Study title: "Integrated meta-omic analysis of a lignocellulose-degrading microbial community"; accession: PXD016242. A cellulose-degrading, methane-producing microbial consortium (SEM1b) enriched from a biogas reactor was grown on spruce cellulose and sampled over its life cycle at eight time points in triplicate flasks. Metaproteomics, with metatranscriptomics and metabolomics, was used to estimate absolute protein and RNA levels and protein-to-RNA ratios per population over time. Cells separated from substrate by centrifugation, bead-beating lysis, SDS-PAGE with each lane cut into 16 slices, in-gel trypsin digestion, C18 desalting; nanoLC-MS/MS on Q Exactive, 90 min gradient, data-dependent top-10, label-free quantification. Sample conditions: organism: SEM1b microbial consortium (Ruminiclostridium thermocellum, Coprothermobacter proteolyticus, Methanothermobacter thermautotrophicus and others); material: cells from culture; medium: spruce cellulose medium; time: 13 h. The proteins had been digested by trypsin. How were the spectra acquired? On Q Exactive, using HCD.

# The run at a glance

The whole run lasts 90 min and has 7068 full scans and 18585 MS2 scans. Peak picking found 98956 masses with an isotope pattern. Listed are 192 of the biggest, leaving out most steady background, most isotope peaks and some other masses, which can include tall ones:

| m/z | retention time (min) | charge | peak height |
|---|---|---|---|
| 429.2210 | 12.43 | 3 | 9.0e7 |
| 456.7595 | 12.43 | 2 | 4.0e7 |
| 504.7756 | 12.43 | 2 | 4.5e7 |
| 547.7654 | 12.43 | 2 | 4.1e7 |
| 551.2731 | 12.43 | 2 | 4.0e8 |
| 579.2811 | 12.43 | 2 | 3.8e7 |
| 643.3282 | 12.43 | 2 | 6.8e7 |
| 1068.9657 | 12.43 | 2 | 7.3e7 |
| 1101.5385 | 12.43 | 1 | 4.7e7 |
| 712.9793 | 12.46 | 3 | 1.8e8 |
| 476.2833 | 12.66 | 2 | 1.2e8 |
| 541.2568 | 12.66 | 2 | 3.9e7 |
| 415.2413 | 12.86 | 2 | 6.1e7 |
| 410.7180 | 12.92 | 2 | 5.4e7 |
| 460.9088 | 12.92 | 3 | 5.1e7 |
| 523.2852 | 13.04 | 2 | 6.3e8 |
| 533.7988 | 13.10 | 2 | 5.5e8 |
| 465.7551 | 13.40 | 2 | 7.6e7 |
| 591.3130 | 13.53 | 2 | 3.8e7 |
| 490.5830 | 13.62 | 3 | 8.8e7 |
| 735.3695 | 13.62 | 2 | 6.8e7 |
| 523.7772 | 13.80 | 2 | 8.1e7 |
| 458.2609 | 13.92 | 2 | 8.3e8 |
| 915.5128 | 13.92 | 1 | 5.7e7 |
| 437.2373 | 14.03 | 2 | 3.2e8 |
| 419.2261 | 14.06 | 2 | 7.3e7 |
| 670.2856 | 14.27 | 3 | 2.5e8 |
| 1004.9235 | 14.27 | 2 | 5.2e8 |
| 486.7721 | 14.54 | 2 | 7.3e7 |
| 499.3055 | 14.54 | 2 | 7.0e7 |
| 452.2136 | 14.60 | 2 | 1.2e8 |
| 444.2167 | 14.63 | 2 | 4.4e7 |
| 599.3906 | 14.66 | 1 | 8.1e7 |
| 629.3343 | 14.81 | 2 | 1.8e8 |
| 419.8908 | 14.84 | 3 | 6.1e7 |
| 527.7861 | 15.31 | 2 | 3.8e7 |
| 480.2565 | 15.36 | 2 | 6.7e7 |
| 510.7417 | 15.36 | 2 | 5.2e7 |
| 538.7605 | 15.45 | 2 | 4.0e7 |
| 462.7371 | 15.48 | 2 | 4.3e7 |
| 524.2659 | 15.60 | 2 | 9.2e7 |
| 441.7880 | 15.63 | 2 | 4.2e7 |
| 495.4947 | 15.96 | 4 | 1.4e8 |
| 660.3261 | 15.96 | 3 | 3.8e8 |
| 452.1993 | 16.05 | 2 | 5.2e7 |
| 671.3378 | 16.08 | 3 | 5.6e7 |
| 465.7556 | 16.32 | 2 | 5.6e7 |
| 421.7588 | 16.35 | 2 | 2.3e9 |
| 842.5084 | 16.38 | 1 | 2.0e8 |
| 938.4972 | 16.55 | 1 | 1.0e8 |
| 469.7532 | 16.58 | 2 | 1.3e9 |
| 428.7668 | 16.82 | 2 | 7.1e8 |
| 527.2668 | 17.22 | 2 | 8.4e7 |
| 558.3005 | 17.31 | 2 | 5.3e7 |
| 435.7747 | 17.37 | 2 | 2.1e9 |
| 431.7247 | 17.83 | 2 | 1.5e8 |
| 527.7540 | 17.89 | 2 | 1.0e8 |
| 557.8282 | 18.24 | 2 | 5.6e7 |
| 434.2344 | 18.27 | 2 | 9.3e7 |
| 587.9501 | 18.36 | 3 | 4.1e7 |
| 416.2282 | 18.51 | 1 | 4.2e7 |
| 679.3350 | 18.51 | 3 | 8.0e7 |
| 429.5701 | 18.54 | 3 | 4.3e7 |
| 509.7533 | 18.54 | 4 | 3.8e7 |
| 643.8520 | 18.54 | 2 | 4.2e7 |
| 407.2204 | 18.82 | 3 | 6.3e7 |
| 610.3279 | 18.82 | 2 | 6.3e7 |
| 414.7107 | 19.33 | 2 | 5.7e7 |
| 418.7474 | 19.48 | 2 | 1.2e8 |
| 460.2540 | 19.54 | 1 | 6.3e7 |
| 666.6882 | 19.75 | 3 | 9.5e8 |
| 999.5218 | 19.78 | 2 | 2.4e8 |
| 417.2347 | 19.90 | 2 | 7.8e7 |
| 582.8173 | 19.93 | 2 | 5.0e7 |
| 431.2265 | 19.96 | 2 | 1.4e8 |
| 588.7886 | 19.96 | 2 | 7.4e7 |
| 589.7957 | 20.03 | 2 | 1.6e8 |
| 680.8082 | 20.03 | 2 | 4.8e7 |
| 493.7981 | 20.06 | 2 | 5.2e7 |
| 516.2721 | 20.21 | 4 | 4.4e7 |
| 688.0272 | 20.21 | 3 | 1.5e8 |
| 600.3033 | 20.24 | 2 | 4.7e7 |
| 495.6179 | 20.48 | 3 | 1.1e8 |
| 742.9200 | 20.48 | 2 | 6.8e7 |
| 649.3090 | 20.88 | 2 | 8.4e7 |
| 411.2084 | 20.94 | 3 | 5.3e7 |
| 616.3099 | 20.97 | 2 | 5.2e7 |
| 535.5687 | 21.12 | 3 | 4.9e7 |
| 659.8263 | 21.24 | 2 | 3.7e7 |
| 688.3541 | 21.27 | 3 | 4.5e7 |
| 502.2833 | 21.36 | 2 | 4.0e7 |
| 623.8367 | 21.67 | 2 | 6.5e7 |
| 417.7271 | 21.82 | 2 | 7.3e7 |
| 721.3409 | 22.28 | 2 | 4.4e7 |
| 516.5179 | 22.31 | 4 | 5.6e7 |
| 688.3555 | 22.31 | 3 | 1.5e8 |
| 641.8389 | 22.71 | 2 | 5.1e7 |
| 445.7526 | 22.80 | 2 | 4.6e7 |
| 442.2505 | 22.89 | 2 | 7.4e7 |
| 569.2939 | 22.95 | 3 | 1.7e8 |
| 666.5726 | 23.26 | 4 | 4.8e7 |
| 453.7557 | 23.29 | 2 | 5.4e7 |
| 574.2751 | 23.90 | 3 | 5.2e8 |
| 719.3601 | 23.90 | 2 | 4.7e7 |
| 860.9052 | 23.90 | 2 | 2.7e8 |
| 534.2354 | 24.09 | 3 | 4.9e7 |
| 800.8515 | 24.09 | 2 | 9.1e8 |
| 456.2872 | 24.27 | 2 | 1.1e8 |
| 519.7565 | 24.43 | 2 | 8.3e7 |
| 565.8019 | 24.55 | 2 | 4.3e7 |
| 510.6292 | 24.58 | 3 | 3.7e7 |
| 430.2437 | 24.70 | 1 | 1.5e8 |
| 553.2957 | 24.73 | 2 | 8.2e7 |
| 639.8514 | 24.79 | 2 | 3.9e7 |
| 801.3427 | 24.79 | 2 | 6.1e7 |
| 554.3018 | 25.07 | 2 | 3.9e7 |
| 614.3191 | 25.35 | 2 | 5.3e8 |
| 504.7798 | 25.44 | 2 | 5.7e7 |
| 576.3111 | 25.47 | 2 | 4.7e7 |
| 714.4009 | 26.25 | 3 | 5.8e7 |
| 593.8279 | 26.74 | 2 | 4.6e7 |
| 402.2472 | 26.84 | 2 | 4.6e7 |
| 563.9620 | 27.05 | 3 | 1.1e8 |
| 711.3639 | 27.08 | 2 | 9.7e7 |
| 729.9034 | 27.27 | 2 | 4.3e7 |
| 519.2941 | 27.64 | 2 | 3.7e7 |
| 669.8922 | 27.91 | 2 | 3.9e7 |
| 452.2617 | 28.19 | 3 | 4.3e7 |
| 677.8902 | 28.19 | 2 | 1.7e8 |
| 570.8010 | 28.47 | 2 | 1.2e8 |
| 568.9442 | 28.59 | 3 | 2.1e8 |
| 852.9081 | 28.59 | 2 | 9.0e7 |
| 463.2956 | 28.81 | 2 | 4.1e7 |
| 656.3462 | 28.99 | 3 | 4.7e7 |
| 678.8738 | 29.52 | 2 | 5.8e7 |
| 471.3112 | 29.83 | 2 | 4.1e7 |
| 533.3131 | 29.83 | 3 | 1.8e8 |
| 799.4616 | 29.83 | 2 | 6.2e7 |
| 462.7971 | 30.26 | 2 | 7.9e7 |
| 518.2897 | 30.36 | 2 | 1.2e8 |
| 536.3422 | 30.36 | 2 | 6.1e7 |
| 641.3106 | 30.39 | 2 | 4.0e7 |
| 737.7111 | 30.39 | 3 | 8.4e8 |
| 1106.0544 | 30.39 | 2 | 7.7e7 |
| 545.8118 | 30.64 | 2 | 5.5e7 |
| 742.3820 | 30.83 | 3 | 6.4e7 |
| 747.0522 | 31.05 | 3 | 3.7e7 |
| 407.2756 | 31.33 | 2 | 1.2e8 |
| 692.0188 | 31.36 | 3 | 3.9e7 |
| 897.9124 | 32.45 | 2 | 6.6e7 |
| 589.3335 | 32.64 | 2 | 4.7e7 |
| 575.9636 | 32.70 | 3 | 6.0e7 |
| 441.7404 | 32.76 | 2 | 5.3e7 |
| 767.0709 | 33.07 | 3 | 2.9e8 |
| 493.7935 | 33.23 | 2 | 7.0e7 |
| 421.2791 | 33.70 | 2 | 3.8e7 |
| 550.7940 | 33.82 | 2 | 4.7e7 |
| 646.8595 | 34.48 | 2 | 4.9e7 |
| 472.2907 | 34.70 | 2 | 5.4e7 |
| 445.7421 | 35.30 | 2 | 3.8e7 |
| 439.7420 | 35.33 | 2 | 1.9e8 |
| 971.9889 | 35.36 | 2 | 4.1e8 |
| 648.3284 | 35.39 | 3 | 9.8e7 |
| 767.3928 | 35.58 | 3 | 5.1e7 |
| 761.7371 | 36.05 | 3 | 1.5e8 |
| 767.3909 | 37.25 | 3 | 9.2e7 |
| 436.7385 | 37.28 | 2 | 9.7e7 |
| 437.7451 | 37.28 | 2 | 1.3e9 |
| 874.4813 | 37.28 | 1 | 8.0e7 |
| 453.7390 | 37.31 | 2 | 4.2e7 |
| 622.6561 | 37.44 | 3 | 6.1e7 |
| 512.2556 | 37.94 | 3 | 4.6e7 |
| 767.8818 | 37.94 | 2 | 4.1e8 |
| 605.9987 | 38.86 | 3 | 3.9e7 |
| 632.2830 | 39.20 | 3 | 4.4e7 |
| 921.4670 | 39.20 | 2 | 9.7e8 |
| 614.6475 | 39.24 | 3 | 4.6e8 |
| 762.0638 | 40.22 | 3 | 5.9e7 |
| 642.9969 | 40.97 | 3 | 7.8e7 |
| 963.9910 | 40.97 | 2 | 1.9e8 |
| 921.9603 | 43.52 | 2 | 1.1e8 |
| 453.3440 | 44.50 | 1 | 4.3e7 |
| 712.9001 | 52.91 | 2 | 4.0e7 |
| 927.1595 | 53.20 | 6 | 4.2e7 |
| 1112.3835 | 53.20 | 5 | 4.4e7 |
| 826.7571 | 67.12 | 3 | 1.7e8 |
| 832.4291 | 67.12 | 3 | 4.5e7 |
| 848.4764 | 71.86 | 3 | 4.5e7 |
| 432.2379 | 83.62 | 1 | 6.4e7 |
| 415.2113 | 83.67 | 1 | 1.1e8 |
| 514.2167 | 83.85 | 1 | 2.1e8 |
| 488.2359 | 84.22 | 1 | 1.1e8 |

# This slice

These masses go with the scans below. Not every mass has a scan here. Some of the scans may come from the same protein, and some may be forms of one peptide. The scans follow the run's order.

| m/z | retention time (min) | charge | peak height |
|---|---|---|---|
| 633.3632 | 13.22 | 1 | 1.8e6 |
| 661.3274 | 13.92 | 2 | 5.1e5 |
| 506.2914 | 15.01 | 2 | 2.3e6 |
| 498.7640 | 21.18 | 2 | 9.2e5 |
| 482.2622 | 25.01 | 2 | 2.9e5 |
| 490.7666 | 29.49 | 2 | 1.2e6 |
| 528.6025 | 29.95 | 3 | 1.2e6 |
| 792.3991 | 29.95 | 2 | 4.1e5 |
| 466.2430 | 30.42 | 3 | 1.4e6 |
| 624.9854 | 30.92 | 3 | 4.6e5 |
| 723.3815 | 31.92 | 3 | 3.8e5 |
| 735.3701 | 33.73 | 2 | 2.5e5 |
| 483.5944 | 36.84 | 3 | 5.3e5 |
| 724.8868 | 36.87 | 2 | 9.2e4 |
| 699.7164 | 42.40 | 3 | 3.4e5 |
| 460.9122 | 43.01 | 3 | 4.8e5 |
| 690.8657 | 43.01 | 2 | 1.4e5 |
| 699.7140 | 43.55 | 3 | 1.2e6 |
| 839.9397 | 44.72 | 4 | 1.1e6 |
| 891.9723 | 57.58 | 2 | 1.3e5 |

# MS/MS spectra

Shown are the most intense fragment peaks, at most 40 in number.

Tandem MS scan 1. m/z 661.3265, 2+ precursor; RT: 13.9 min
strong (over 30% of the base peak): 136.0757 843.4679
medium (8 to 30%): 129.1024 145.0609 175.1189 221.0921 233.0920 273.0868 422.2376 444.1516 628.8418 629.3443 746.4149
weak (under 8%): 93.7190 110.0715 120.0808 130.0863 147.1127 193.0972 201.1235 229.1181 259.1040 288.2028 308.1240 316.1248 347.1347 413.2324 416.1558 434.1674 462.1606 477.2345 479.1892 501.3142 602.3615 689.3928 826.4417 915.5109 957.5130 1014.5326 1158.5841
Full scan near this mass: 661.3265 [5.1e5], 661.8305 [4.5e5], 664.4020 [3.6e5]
Peptide: YGSGNPGSTNVLR
Match confidence: 99%
Source protein: Glycerol-3-phosphate acyltransferase (plsY, F4LVQ8, Tepidanaerobacter acetatoxydans)
Marked peaks:
175.1189	y1+
288.2028	y2+
501.3142	y4+
602.3615	y5+
689.3928	y6+
746.4149	y7+
843.4679	y8+
422.2376	y8++
957.5130	y9+
1014.5326	y10+
1158.5841	y12+
221.0921	b2+
308.1240	b3+
479.1892	b5+
826.4417	y8-NH3+
413.2324	y8-H2O++
347.1347	b4-H2O+
462.1606	b5-NH3+
193.0972	a2+
145.0609	int(GS)
259.1040	int(SGN)
316.1248	int(GSGN)
136.0757	immonium Y

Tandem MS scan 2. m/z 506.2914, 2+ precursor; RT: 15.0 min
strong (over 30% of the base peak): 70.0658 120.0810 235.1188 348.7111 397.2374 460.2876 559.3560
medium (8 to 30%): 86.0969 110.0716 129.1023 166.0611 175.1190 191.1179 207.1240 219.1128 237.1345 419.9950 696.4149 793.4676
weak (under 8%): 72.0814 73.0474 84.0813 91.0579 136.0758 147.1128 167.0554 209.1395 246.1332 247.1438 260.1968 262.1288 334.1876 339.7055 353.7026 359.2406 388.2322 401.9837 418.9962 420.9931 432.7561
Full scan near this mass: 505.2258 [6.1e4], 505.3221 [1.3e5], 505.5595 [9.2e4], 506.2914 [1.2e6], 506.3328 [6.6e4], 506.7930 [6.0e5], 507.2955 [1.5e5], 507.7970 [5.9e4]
Peptide: FAPHVTLAR
Match confidence: 99%
Source protein: RNA 2',3'-cyclic phosphodiesterase (COPRO5265_0820, B5Y8R2, Coprothermobacter proteolyticus)
Marked peaks:
175.1190	y1+
359.2406	y3+
460.2876	y4+
559.3560	y5+
696.4149	y6+
348.7111	y6++
793.4676	y7+
397.2374	y7++
432.7561	y8++
219.1128	b2+
339.7055	y6-H2O++
388.2322	y7-H2O++
191.1179	a2+
207.1240	int(PH-CO)
209.1395	int(HV-CO)
235.1188	int(PH)
237.1345	int(HV)
334.1876	int(PHV)
70.0658	immonium P
72.0814	immonium V
86.0969	immonium L/I
110.0716	immonium H
120.0810	immonium F

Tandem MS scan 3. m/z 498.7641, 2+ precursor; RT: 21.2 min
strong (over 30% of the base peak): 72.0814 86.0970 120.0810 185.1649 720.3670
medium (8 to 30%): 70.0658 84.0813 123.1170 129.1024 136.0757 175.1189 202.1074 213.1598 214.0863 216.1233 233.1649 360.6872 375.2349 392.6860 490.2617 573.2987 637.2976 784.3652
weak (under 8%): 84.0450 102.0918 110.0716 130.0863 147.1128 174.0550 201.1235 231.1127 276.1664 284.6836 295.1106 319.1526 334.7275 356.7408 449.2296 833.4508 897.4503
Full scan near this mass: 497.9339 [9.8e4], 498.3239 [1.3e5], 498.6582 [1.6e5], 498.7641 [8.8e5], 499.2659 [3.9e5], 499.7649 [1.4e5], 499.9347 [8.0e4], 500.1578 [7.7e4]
Peptide: VLFM[Oxidation]DVTR
Match confidence: 99%
Source protein: RNA 2',3'-cyclic phosphodiesterase (COPRO5265_0820, B5Y8R2, Coprothermobacter proteolyticus)
Marked peaks:
175.1189	y1+
276.1664	y2+
375.2349	y3+
490.2617	y4+
637.2976	y5+
319.1526	y5++
784.3652	y6+
392.6860	y6++
897.4503	y7+
449.2296	y7++
213.1598	b2+
573.2987	y5-CH4SO+
720.3670	y6-CH4SO+
360.6872	y6-CH4SO++
833.4508	y7-CH4SO+
185.1649	a2+
201.1235	int(VT)
295.1106	int(FM[Oxidation])
72.0814	immonium V
86.0970	immonium L/I
120.0810	immonium F

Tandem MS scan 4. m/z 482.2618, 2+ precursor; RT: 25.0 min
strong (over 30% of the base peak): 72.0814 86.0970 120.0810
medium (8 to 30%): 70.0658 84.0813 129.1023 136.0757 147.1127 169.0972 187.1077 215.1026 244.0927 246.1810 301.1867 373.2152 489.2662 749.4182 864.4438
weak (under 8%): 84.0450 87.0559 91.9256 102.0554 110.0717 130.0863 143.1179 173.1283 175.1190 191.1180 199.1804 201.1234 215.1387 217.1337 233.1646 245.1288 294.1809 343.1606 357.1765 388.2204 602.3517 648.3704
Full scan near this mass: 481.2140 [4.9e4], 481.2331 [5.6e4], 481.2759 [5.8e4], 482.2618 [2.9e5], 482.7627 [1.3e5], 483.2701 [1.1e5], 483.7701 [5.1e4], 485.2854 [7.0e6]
Peptide: VDFLNEVK
Match confidence: 99%
Source protein: RNA 2',3'-cyclic phosphodiesterase (COPRO5265_0820, B5Y8R2, Coprothermobacter proteolyticus)
Marked peaks:
147.1127	y1+
246.1810	y2+
489.2662	y4+
602.3517	y5+
749.4182	y6+
864.4438	y7+
215.1026	b2+
129.1023	y1-H2O+
130.0863	y1-NH3+
187.1077	a2+
244.0927	int(NE)
343.1606	int(NEV)
357.1765	int(LNE)
72.0814	immonium V
84.0450	immonium E-H2O
84.0813	immonium K-NH3
86.0970	immonium L/I
87.0559	immonium N
102.0554	immonium E
120.0810	immonium F

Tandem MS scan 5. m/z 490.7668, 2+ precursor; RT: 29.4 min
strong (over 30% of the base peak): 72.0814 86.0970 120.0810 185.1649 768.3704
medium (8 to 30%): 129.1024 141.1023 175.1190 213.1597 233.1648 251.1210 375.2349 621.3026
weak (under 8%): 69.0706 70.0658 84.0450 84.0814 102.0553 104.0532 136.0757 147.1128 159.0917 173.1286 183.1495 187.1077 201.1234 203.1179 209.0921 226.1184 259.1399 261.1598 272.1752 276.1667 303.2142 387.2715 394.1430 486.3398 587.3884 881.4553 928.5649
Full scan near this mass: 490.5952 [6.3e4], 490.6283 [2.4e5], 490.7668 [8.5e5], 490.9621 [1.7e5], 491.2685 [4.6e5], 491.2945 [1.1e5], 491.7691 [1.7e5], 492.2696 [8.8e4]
Compared with scan 3, the neutral mass is about 15.99 Da lighter. The peaks in common include scan 3's b2+, y1+, y2+ and y3+. Moved by the same mass: scan 3's y5+ to 621.3026, y6+ to 768.3704, y7+ to 881.4553.
Peptide: VLFMDVTR
Match confidence: 99%
Source protein: RNA 2',3'-cyclic phosphodiesterase (COPRO5265_0820, B5Y8R2, Coprothermobacter proteolyticus)
Marked peaks:
175.1190	y1+
276.1667	y2+
375.2349	y3+
621.3026	y5+
768.3704	y6+
881.4553	y7+
213.1597	b2+
259.1399	y2-NH3+
185.1649	a2+
173.1286	int(VT-CO)
201.1234	int(VT)
233.1648	int(LF-CO)
261.1598	int(LF)
394.1430	int(FMD)
72.0814	immonium V
86.0970	immonium L/I
104.0532	immonium M
120.0810	immonium F

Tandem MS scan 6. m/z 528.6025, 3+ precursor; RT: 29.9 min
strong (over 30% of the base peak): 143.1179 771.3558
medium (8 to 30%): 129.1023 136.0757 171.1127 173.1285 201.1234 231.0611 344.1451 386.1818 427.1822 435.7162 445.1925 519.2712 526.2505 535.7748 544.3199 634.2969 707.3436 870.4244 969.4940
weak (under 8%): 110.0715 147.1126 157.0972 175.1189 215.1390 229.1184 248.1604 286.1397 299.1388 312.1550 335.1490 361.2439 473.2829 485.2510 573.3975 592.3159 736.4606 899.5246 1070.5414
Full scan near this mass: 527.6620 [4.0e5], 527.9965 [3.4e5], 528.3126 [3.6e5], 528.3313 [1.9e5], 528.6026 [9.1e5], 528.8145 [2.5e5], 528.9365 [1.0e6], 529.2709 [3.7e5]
Peptide: GIDDLTVVHDAIC[Carbamidomethyl]R
Match confidence: 99%
Source protein: RNA 2',3'-cyclic phosphodiesterase (COPRO5265_0820, B5Y8R2, Coprothermobacter proteolyticus)
Marked peaks:
175.1189	y1+
335.1490	y2+
519.2712	y4+
634.2969	y5+
771.3558	y6+
386.1818	y6++
870.4244	y7+
435.7162	y7++
969.4940	y8+
485.2510	y8++
1070.5414	y9+
535.7748	y9++
592.3159	y10++
707.3436	y12++
171.1127	b2+
286.1397	b3+
143.1179	a2+
173.1285	int(TV-CO)
201.1234	int(TV)
215.1390	int(LT)
229.1184	int(ID)
231.0611	int(DD)
344.1451	int(IDD)
445.1925	int(DDLT)
110.0715	immonium H

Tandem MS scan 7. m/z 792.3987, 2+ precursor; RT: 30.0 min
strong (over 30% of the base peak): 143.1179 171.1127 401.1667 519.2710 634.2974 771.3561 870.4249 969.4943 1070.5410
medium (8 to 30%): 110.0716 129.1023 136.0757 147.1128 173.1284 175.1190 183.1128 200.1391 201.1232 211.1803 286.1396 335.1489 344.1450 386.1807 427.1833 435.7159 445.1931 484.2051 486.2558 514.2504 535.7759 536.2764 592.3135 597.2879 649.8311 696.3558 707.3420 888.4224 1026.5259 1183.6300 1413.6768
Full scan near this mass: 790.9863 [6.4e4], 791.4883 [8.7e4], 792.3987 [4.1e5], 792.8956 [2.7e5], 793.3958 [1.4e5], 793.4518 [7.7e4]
The same neutral mass as scan 6, at another charge and at about the same time. The peaks in common include scan 6's y6+, y7+, y7++, y8+, y9+, y9++, y10++ and y12++.
Peptide: GIDDLTVVHDAIC[Carbamidomethyl]R
Match confidence: 99%
Source protein: RNA 2',3'-cyclic phosphodiesterase (COPRO5265_0820, B5Y8R2, Coprothermobacter proteolyticus)
Marked peaks:
175.1190	y1+
335.1489	y2+
519.2710	y4+
634.2974	y5+
771.3561	y6+
870.4249	y7+
435.7159	y7++
969.4943	y8+
1070.5410	y9+
535.7759	y9++
1183.6300	y10+
592.3135	y10++
649.8311	y11++
1413.6768	y12+
707.3420	y12++
171.1127	b2+
286.1396	b3+
401.1667	b4+
514.2504	b5+
597.2879	b6-H2O+
696.3558	b7-H2O+
143.1179	a2+
486.2558	a5+
173.1284	int(TV-CO)
183.1128	int(TV-H2O)
201.1232	int(TV)
344.1450	int(IDD)
445.1931	int(DDLT)
110.0716	immonium H
536.2764	y9++ 13C

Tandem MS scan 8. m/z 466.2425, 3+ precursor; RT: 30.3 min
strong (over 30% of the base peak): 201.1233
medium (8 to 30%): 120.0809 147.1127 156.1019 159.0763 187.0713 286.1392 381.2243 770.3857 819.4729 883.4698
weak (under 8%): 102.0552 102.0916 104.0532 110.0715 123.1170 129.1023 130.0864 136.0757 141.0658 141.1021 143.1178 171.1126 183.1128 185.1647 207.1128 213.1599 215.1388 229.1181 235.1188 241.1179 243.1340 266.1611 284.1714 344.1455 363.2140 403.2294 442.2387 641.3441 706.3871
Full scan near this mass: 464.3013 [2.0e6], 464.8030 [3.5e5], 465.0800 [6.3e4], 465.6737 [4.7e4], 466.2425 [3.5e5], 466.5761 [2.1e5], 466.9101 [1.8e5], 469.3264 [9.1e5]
Peptide: DIDAVLELM[Oxidation]PHK
Match confidence: 99%
Source protein: RNA 2',3'-cyclic phosphodiesterase (COPRO5265_0820, B5Y8R2, Coprothermobacter proteolyticus)
Marked peaks:
147.1127	y1+
284.1714	y2+
381.2243	y3+
641.3441	y5+
770.3857	y6+
883.4698	y7+
442.2387	y7++
229.1181	b2+
344.1455	b3+
129.1023	y1-H2O+
130.0864	y1-NH3+
266.1611	y2-H2O+
363.2140	y3-H2O+
706.3871	y6-CH4SO+
819.4729	y7-CH4SO+
201.1233	a2+
143.1178	int(AV-CO)
159.0763	int(DA-CO)
171.1126	int(AV)
185.1647	int(VL-CO)
187.0713	int(DA)
213.1599	int(VL)
215.1388	int(LE-CO)
235.1188	int(PH)
243.1340	int(LE)
286.1392	int(DAV)
102.0552	immonium E
104.0532	immonium M
110.0715	immonium H

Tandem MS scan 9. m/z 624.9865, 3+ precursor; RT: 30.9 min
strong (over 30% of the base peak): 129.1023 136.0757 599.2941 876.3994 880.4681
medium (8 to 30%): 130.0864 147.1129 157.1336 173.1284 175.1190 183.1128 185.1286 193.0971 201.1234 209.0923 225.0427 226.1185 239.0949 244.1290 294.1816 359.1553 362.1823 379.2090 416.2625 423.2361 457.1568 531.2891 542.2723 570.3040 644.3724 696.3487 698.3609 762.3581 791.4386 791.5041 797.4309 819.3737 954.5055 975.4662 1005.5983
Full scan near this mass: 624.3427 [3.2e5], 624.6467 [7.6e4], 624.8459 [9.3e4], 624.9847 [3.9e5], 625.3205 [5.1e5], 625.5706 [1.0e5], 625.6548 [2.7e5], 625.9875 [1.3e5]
Peptide: AITHFQVTVGGYGYFGR
Match confidence: 99%
Source protein: RNA 2',3'-cyclic phosphodiesterase (COPRO5265_0820, B5Y8R2, Coprothermobacter proteolyticus)
Marked peaks:
175.1190	y1+
379.2090	y3+
542.2723	y4+
599.2941	y5+
762.3581	y6+
819.3737	y7+
876.3994	y8+
975.4662	y9+
185.1286	b2+
423.2361	b4+
570.3040	b5+
698.3609	b6+
797.4309	b7+
362.1823	y3-NH3+
880.4681	b8-H2O+
157.1336	a2+
173.1284	int(VT-CO)
183.1128	int(VT-H2O)
201.1234	int(VT)
136.0757	immonium Y

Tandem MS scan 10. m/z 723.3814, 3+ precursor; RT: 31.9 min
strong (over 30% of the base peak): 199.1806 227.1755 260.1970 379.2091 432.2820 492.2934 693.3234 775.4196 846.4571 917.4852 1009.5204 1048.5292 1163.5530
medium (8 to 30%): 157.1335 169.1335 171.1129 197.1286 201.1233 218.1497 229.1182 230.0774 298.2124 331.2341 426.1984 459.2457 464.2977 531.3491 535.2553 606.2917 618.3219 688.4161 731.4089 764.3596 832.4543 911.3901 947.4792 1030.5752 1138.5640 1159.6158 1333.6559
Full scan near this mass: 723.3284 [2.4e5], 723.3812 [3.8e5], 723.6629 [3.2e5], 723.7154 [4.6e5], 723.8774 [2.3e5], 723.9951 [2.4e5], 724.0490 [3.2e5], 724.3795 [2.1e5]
Peptide: IAHGIPVGGDLEYADEVTLAK
Match confidence: 50%
Other candidates: IAHGLPVGGDLEYADEVTLAK [50%]
Source protein: Recombination protein RecR (recR, A3DHB7, Acetivibrio thermocellus)
Marked peaks, taking the likeliest candidate:
218.1497	y2+
331.2341	y3+
432.2820	y4+
531.3491	y5+
775.4196	y7+
846.4571	y8+
1009.5204	y9+
1138.5640	y10+
379.2091	b4+
492.2934	b5+
688.4161	b7+
917.4852	b10+
459.2457	b10++
1030.5752	b11+
1159.6158	b12+
201.1233	y2-NH3+
157.1335	a2+
464.2977	a5+
169.1335	int(PV-CO)
197.1286	int(PV)
229.1182	int(DL)
230.0774	int(GGD)
426.1984	int(PVGGD)
Probable second peptide in the scan: LGLDTDTINEISR/2 at m/z 723.88, with b2+ 171.1129, y5+ 618.3219, y6+ 731.4089, y7+ 832.4543, y8+ 947.4792, y9+ 1048.5292, y10+ 1163.5530, y12+ 1333.6559

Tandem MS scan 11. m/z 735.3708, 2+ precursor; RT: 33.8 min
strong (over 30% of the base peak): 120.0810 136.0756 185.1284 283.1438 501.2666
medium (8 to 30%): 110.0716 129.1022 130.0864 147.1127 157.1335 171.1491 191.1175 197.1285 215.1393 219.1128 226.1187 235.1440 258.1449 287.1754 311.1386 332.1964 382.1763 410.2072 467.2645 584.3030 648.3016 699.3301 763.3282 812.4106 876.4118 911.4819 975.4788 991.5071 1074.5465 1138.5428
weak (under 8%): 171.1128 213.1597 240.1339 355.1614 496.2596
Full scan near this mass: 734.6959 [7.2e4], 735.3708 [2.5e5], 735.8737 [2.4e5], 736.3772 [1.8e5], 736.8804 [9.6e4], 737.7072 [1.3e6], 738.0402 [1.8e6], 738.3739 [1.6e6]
Peptide: LAFYVLDM[Oxidation]PQEK
Match confidence: 99%
Source protein: Recombination protein RecR (recR, A3DHB7, Acetivibrio thermocellus)
Marked peaks:
147.1127	y1+
501.2666	y4+
648.3016	y5+
763.3282	y6+
876.4118	y7+
975.4788	y8+
1138.5428	y9+
185.1284	b2+
332.1964	b3+
129.1022	y1-H2O+
130.0864	y1-NH3+
258.1449	y2-H2O+
584.3030	y5-CH4SO+
699.3301	y6-CH4SO+
812.4106	y7-CH4SO+
911.4819	y8-CH4SO+
1074.5465	y9-CH4SO+
157.1335	a2+
191.1175	int(AF-CO)
213.1597	int(VL)
219.1128	int(AF)
226.1187	int(PQ)
283.1438	int(FY-CO)
311.1386	int(FY)
355.1614	int(PQE)
382.1763	int(AFY)
410.2072	int(FYV)
120.0810	immonium F
136.0756	immonium Y

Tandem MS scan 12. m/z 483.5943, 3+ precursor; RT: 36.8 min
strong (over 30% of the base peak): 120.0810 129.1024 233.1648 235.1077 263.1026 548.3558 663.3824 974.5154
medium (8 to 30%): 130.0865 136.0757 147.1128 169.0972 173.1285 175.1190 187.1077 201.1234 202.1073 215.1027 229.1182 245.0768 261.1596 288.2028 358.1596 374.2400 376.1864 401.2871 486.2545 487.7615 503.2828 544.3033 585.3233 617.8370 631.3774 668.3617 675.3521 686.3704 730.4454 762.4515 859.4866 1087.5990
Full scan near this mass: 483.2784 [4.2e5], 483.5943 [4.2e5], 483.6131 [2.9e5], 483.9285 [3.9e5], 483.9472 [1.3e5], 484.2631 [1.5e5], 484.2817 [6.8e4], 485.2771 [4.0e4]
Relative to scan 4, this peptide measures about 485.25 Da heavier. The peaks in common include that scan's b2+ and y1+. Shifted by that mass: that scan's y4+ to 974.5154 (y8+ here), y5+ to 1087.5990 (y9+ here).
Peptide: VDFLN[Deamidated]EVKENLK
Match confidence: 99%
Source protein: RNA 2',3'-cyclic phosphodiesterase (COPRO5265_0820, B5Y8R2, Coprothermobacter proteolyticus)
Marked peaks:
147.1128	y1+
374.2400	y3+
503.2828	y4+
631.3774	y5+
730.4454	y6+
859.4866	y7+
974.5154	y8+
487.7615	y8++
1087.5990	y9+
544.3033	y9++
617.8370	y10++
675.3521	y11++
215.1027	b2+
129.1024	y1-H2O+
130.0865	y1-NH3+
486.2545	y4-NH3+
187.1077	a2+
201.1234	int(LN[Deamidated]-CO)
229.1182	int(LN[Deamidated])
233.1648	int(FL-CO)
235.1077	int(DF-CO)
245.0768	int(N[Deamidated]E)
261.1596	int(FL)
263.1026	int(DF)
358.1596	int(LN[Deamidated]E)
376.1864	int(DFL)
120.0810	immonium F

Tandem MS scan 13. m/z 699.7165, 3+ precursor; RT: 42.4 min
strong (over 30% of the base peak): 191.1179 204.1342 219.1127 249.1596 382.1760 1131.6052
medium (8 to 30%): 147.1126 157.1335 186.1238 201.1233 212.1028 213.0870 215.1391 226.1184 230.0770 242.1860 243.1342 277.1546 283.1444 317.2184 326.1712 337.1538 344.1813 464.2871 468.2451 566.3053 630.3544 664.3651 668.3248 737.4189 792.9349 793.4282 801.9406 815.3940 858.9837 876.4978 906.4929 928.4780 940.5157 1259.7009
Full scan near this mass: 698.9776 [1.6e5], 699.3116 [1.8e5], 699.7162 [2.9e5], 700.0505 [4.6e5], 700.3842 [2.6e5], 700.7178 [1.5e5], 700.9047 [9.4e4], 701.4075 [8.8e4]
Peptide: AFYIETLKPQLEAEFIGK
Match confidence: 99%
Source protein: RNA 2',3'-cyclic phosphodiesterase (COPRO5265_0820, B5Y8R2, Coprothermobacter proteolyticus)
Marked peaks:
147.1126	y1+
204.1342	y2+
317.2184	y3+
464.2871	y4+
664.3651	y6+
906.4929	y8+
1131.6052	y10+
566.3053	y10++
1259.7009	y11+
630.3544	y11++
737.4189	y13++
801.9406	y14++
219.1127	b2+
382.1760	b3+
186.1238	y2-H2O+
792.9349	y14-H2O++
793.4282	y14-NH3++
191.1179	a2+
215.1391	int(TL)
226.1184	int(PQ)
242.1860	int(LK)
243.1342	int(IE)
249.1596	int(YI-CO)
277.1546	int(YI)
326.1712	int(IET-H2O)
344.1813	int(IET)
468.2451	int(PQLE)
668.3248	int(PQLEAE)

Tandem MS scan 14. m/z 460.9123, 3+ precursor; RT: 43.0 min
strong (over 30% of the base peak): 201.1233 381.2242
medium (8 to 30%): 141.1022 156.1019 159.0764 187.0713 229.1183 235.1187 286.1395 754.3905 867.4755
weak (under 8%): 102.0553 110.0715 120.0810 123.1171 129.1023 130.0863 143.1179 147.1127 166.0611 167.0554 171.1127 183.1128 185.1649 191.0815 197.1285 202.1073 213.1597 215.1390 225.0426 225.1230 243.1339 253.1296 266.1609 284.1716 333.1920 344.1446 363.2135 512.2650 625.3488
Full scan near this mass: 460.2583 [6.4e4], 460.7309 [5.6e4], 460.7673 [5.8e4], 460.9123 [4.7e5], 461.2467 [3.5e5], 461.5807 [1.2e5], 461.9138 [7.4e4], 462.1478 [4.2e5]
Against scan 8, this peptide measures about 15.99 Da lighter. The peaks in common include that scan's b2+, b3+, y1+, y2+ and y3+. Moved by the same mass: scan 8's y5+ to 625.3488, y6+ to 754.3905, y7+ to 867.4755.
Peptide: DIDAVLELMPHK
Match confidence: 99%
Source protein: RNA 2',3'-cyclic phosphodiesterase (COPRO5265_0820, B5Y8R2, Coprothermobacter proteolyticus)
Marked peaks:
147.1127	y1+
284.1716	y2+
381.2242	y3+
512.2650	y4+
625.3488	y5+
754.3905	y6+
867.4755	y7+
229.1183	b2+
344.1446	b3+
129.1023	y1-H2O+
130.0863	y1-NH3+
266.1609	y2-H2O+
363.2135	y3-H2O+
201.1233	a2+
143.1179	int(AV-CO)
159.0764	int(DA-CO)
171.1127	int(AV)
185.1649	int(VL-CO)
187.0713	int(DA)
213.1597	int(VL)
215.1390	int(LE-CO)
225.1230	int(LE-H2O)
235.1187	int(PH)
243.1339	int(LE)
286.1395	int(DAV)
102.0553	immonium E
110.0715	immonium H

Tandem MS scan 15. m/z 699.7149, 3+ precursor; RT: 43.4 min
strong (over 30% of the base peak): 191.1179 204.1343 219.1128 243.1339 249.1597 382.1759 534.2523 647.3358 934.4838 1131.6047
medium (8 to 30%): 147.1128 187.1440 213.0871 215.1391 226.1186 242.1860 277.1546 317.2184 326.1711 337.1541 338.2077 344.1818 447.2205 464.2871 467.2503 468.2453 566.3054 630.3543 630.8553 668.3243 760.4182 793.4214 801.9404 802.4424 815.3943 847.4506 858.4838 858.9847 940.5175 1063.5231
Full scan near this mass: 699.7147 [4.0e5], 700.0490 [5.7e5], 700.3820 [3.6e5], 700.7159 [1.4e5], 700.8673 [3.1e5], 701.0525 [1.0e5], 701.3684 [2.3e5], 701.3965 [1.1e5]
The same precursor as scan 13. Shared peaks include that scan's y1+, y2+, y3+, y4+, y10+, y10++, y11++ and y14++.
Peptide: AFYIETLKPQLEAEFIGK
Match confidence: 99%
Source protein: RNA 2',3'-cyclic phosphodiesterase (COPRO5265_0820, B5Y8R2, Coprothermobacter proteolyticus)
Marked peaks:
147.1128	y1+
204.1343	y2+
317.2184	y3+
464.2871	y4+
1131.6047	y10+
566.3054	y10++
630.3543	y11++
801.9404	y14++
858.4838	y15++
219.1128	b2+
382.1759	b3+
647.3358	y6-NH3+
191.1179	a2+
187.1440	int(TL-CO)
215.1391	int(TL)
226.1186	int(PQ)
242.1860	int(LK)
243.1339	int(IE)
249.1597	int(YI-CO)
277.1546	int(YI)
326.1711	int(IET-H2O)
344.1818	int(IET)
447.2205	int(EFIG)
468.2453	int(PQLE)
668.3243	int(PQLEAE)
630.8553	y11++ 13C
802.4424	y14++ 13C
858.9847	y15++ 13C

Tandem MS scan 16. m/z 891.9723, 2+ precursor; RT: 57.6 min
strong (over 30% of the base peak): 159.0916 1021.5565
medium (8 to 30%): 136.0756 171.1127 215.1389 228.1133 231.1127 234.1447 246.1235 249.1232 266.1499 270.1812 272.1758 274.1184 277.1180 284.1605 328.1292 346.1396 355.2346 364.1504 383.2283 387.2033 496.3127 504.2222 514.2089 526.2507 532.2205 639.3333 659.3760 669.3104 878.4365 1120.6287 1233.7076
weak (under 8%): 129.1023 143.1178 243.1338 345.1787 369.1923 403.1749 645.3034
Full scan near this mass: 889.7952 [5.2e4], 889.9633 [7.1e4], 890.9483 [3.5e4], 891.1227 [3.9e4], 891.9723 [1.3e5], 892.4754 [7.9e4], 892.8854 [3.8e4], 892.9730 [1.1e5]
Peptide: EFSWLVPSVVLYESK
Match confidence: 99%
Source protein: RNA 2',3'-cyclic phosphodiesterase (COPRO5265_0820, B5Y8R2, Coprothermobacter proteolyticus)
Marked peaks:
234.1447	y2+
526.2507	y4+
639.3333	y5+
1021.5565	y9+
1120.6287	y10+
1233.7076	y11+
277.1180	b2+
364.1504	b3+
129.1023	y1-H2O+
345.1787	y3-H2O+
346.1396	b3-H2O+
532.2205	b4-H2O+
645.3034	b5-H2O+
249.1232	a2+
246.1235	int(SW-CO)
266.1499	int(VPS-H2O)
274.1184	int(SW)
284.1605	int(VPS)
369.1923	int(SWL-H2O)
383.2283	int(VPSV)
387.2033	int(SWL)
496.3127	int(PSVVL)
659.3760	int(PSVVLY)
136.0756	immonium Y
159.0916	immonium W

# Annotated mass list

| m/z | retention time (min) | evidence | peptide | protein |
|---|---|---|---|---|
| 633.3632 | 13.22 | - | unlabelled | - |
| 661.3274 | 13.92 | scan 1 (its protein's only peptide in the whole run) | YGSGNPGSTNVLR | plsY (rests on one peptide) |
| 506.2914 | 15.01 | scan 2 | FAPHVTLAR | RNA 2',3'-cyclic phosphodiesterase (B5Y8R2) |
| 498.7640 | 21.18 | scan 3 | VLFM[Oxidation]DVTR | RNA 2',3'-cyclic phosphodiesterase (B5Y8R2) |
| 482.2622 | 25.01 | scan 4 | VDFLNEVK | RNA 2',3'-cyclic phosphodiesterase (B5Y8R2) |
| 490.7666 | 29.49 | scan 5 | VLFMDVTR | RNA 2',3'-cyclic phosphodiesterase (B5Y8R2) |
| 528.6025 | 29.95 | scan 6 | GIDDLTVVHDAIC[Carbamidomethyl]R | RNA 2',3'-cyclic phosphodiesterase (B5Y8R2) |
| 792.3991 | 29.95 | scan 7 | GIDDLTVVHDAIC[Carbamidomethyl]R | RNA 2',3'-cyclic phosphodiesterase (B5Y8R2) |
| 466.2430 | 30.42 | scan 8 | DIDAVLELM[Oxidation]PHK | RNA 2',3'-cyclic phosphodiesterase (B5Y8R2) |
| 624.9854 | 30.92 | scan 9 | AITHFQVTVGGYGYFGR | RNA 2',3'-cyclic phosphodiesterase (B5Y8R2) |
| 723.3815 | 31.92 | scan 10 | IAHGIPVGGDLEYADEVTLAK (I or L uncertain) | recR |
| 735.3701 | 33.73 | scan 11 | LAFYVLDM[Oxidation]PQEK | recR |
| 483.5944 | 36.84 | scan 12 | VDFLN[Deamidated]EVKENLK | RNA 2',3'-cyclic phosphodiesterase (B5Y8R2) |
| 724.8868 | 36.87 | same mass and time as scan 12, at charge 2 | VDFLN[Deamidated]EVKENLK | RNA 2',3'-cyclic phosphodiesterase (B5Y8R2) |
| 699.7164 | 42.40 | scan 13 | AFYIETLKPQLEAEFIGK | RNA 2',3'-cyclic phosphodiesterase (B5Y8R2) |
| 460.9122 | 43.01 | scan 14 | DIDAVLELMPHK | RNA 2',3'-cyclic phosphodiesterase (B5Y8R2) |
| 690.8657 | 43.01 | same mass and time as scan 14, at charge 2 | DIDAVLELMPHK | RNA 2',3'-cyclic phosphodiesterase (B5Y8R2) |
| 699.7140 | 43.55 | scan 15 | AFYIETLKPQLEAEFIGK | RNA 2',3'-cyclic phosphodiesterase (B5Y8R2) |
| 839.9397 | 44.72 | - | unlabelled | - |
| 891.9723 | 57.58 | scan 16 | EFSWLVPSVVLYESK | RNA 2',3'-cyclic phosphodiesterase (B5Y8R2) |

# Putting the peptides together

- Scans 2, 3, 4, 5, 6, 7, 8, 9, 12, 13, 14, 15 and 16: 9 peptides of RNA 2',3'-cyclic phosphodiesterase (COPRO5265_0820, B5Y8R2, Coprothermobacter proteolyticus). These scans cover residues 15-32, 52-80, 84-105, 114-122 and 129-155 of its 174 residues.
- Scans 10 and 11: 2 peptides of Recombination protein RecR (recR, A3DHB7, Acetivibrio thermocellus). These scans cover residues 29-40 and 171-191 of its 199 residues.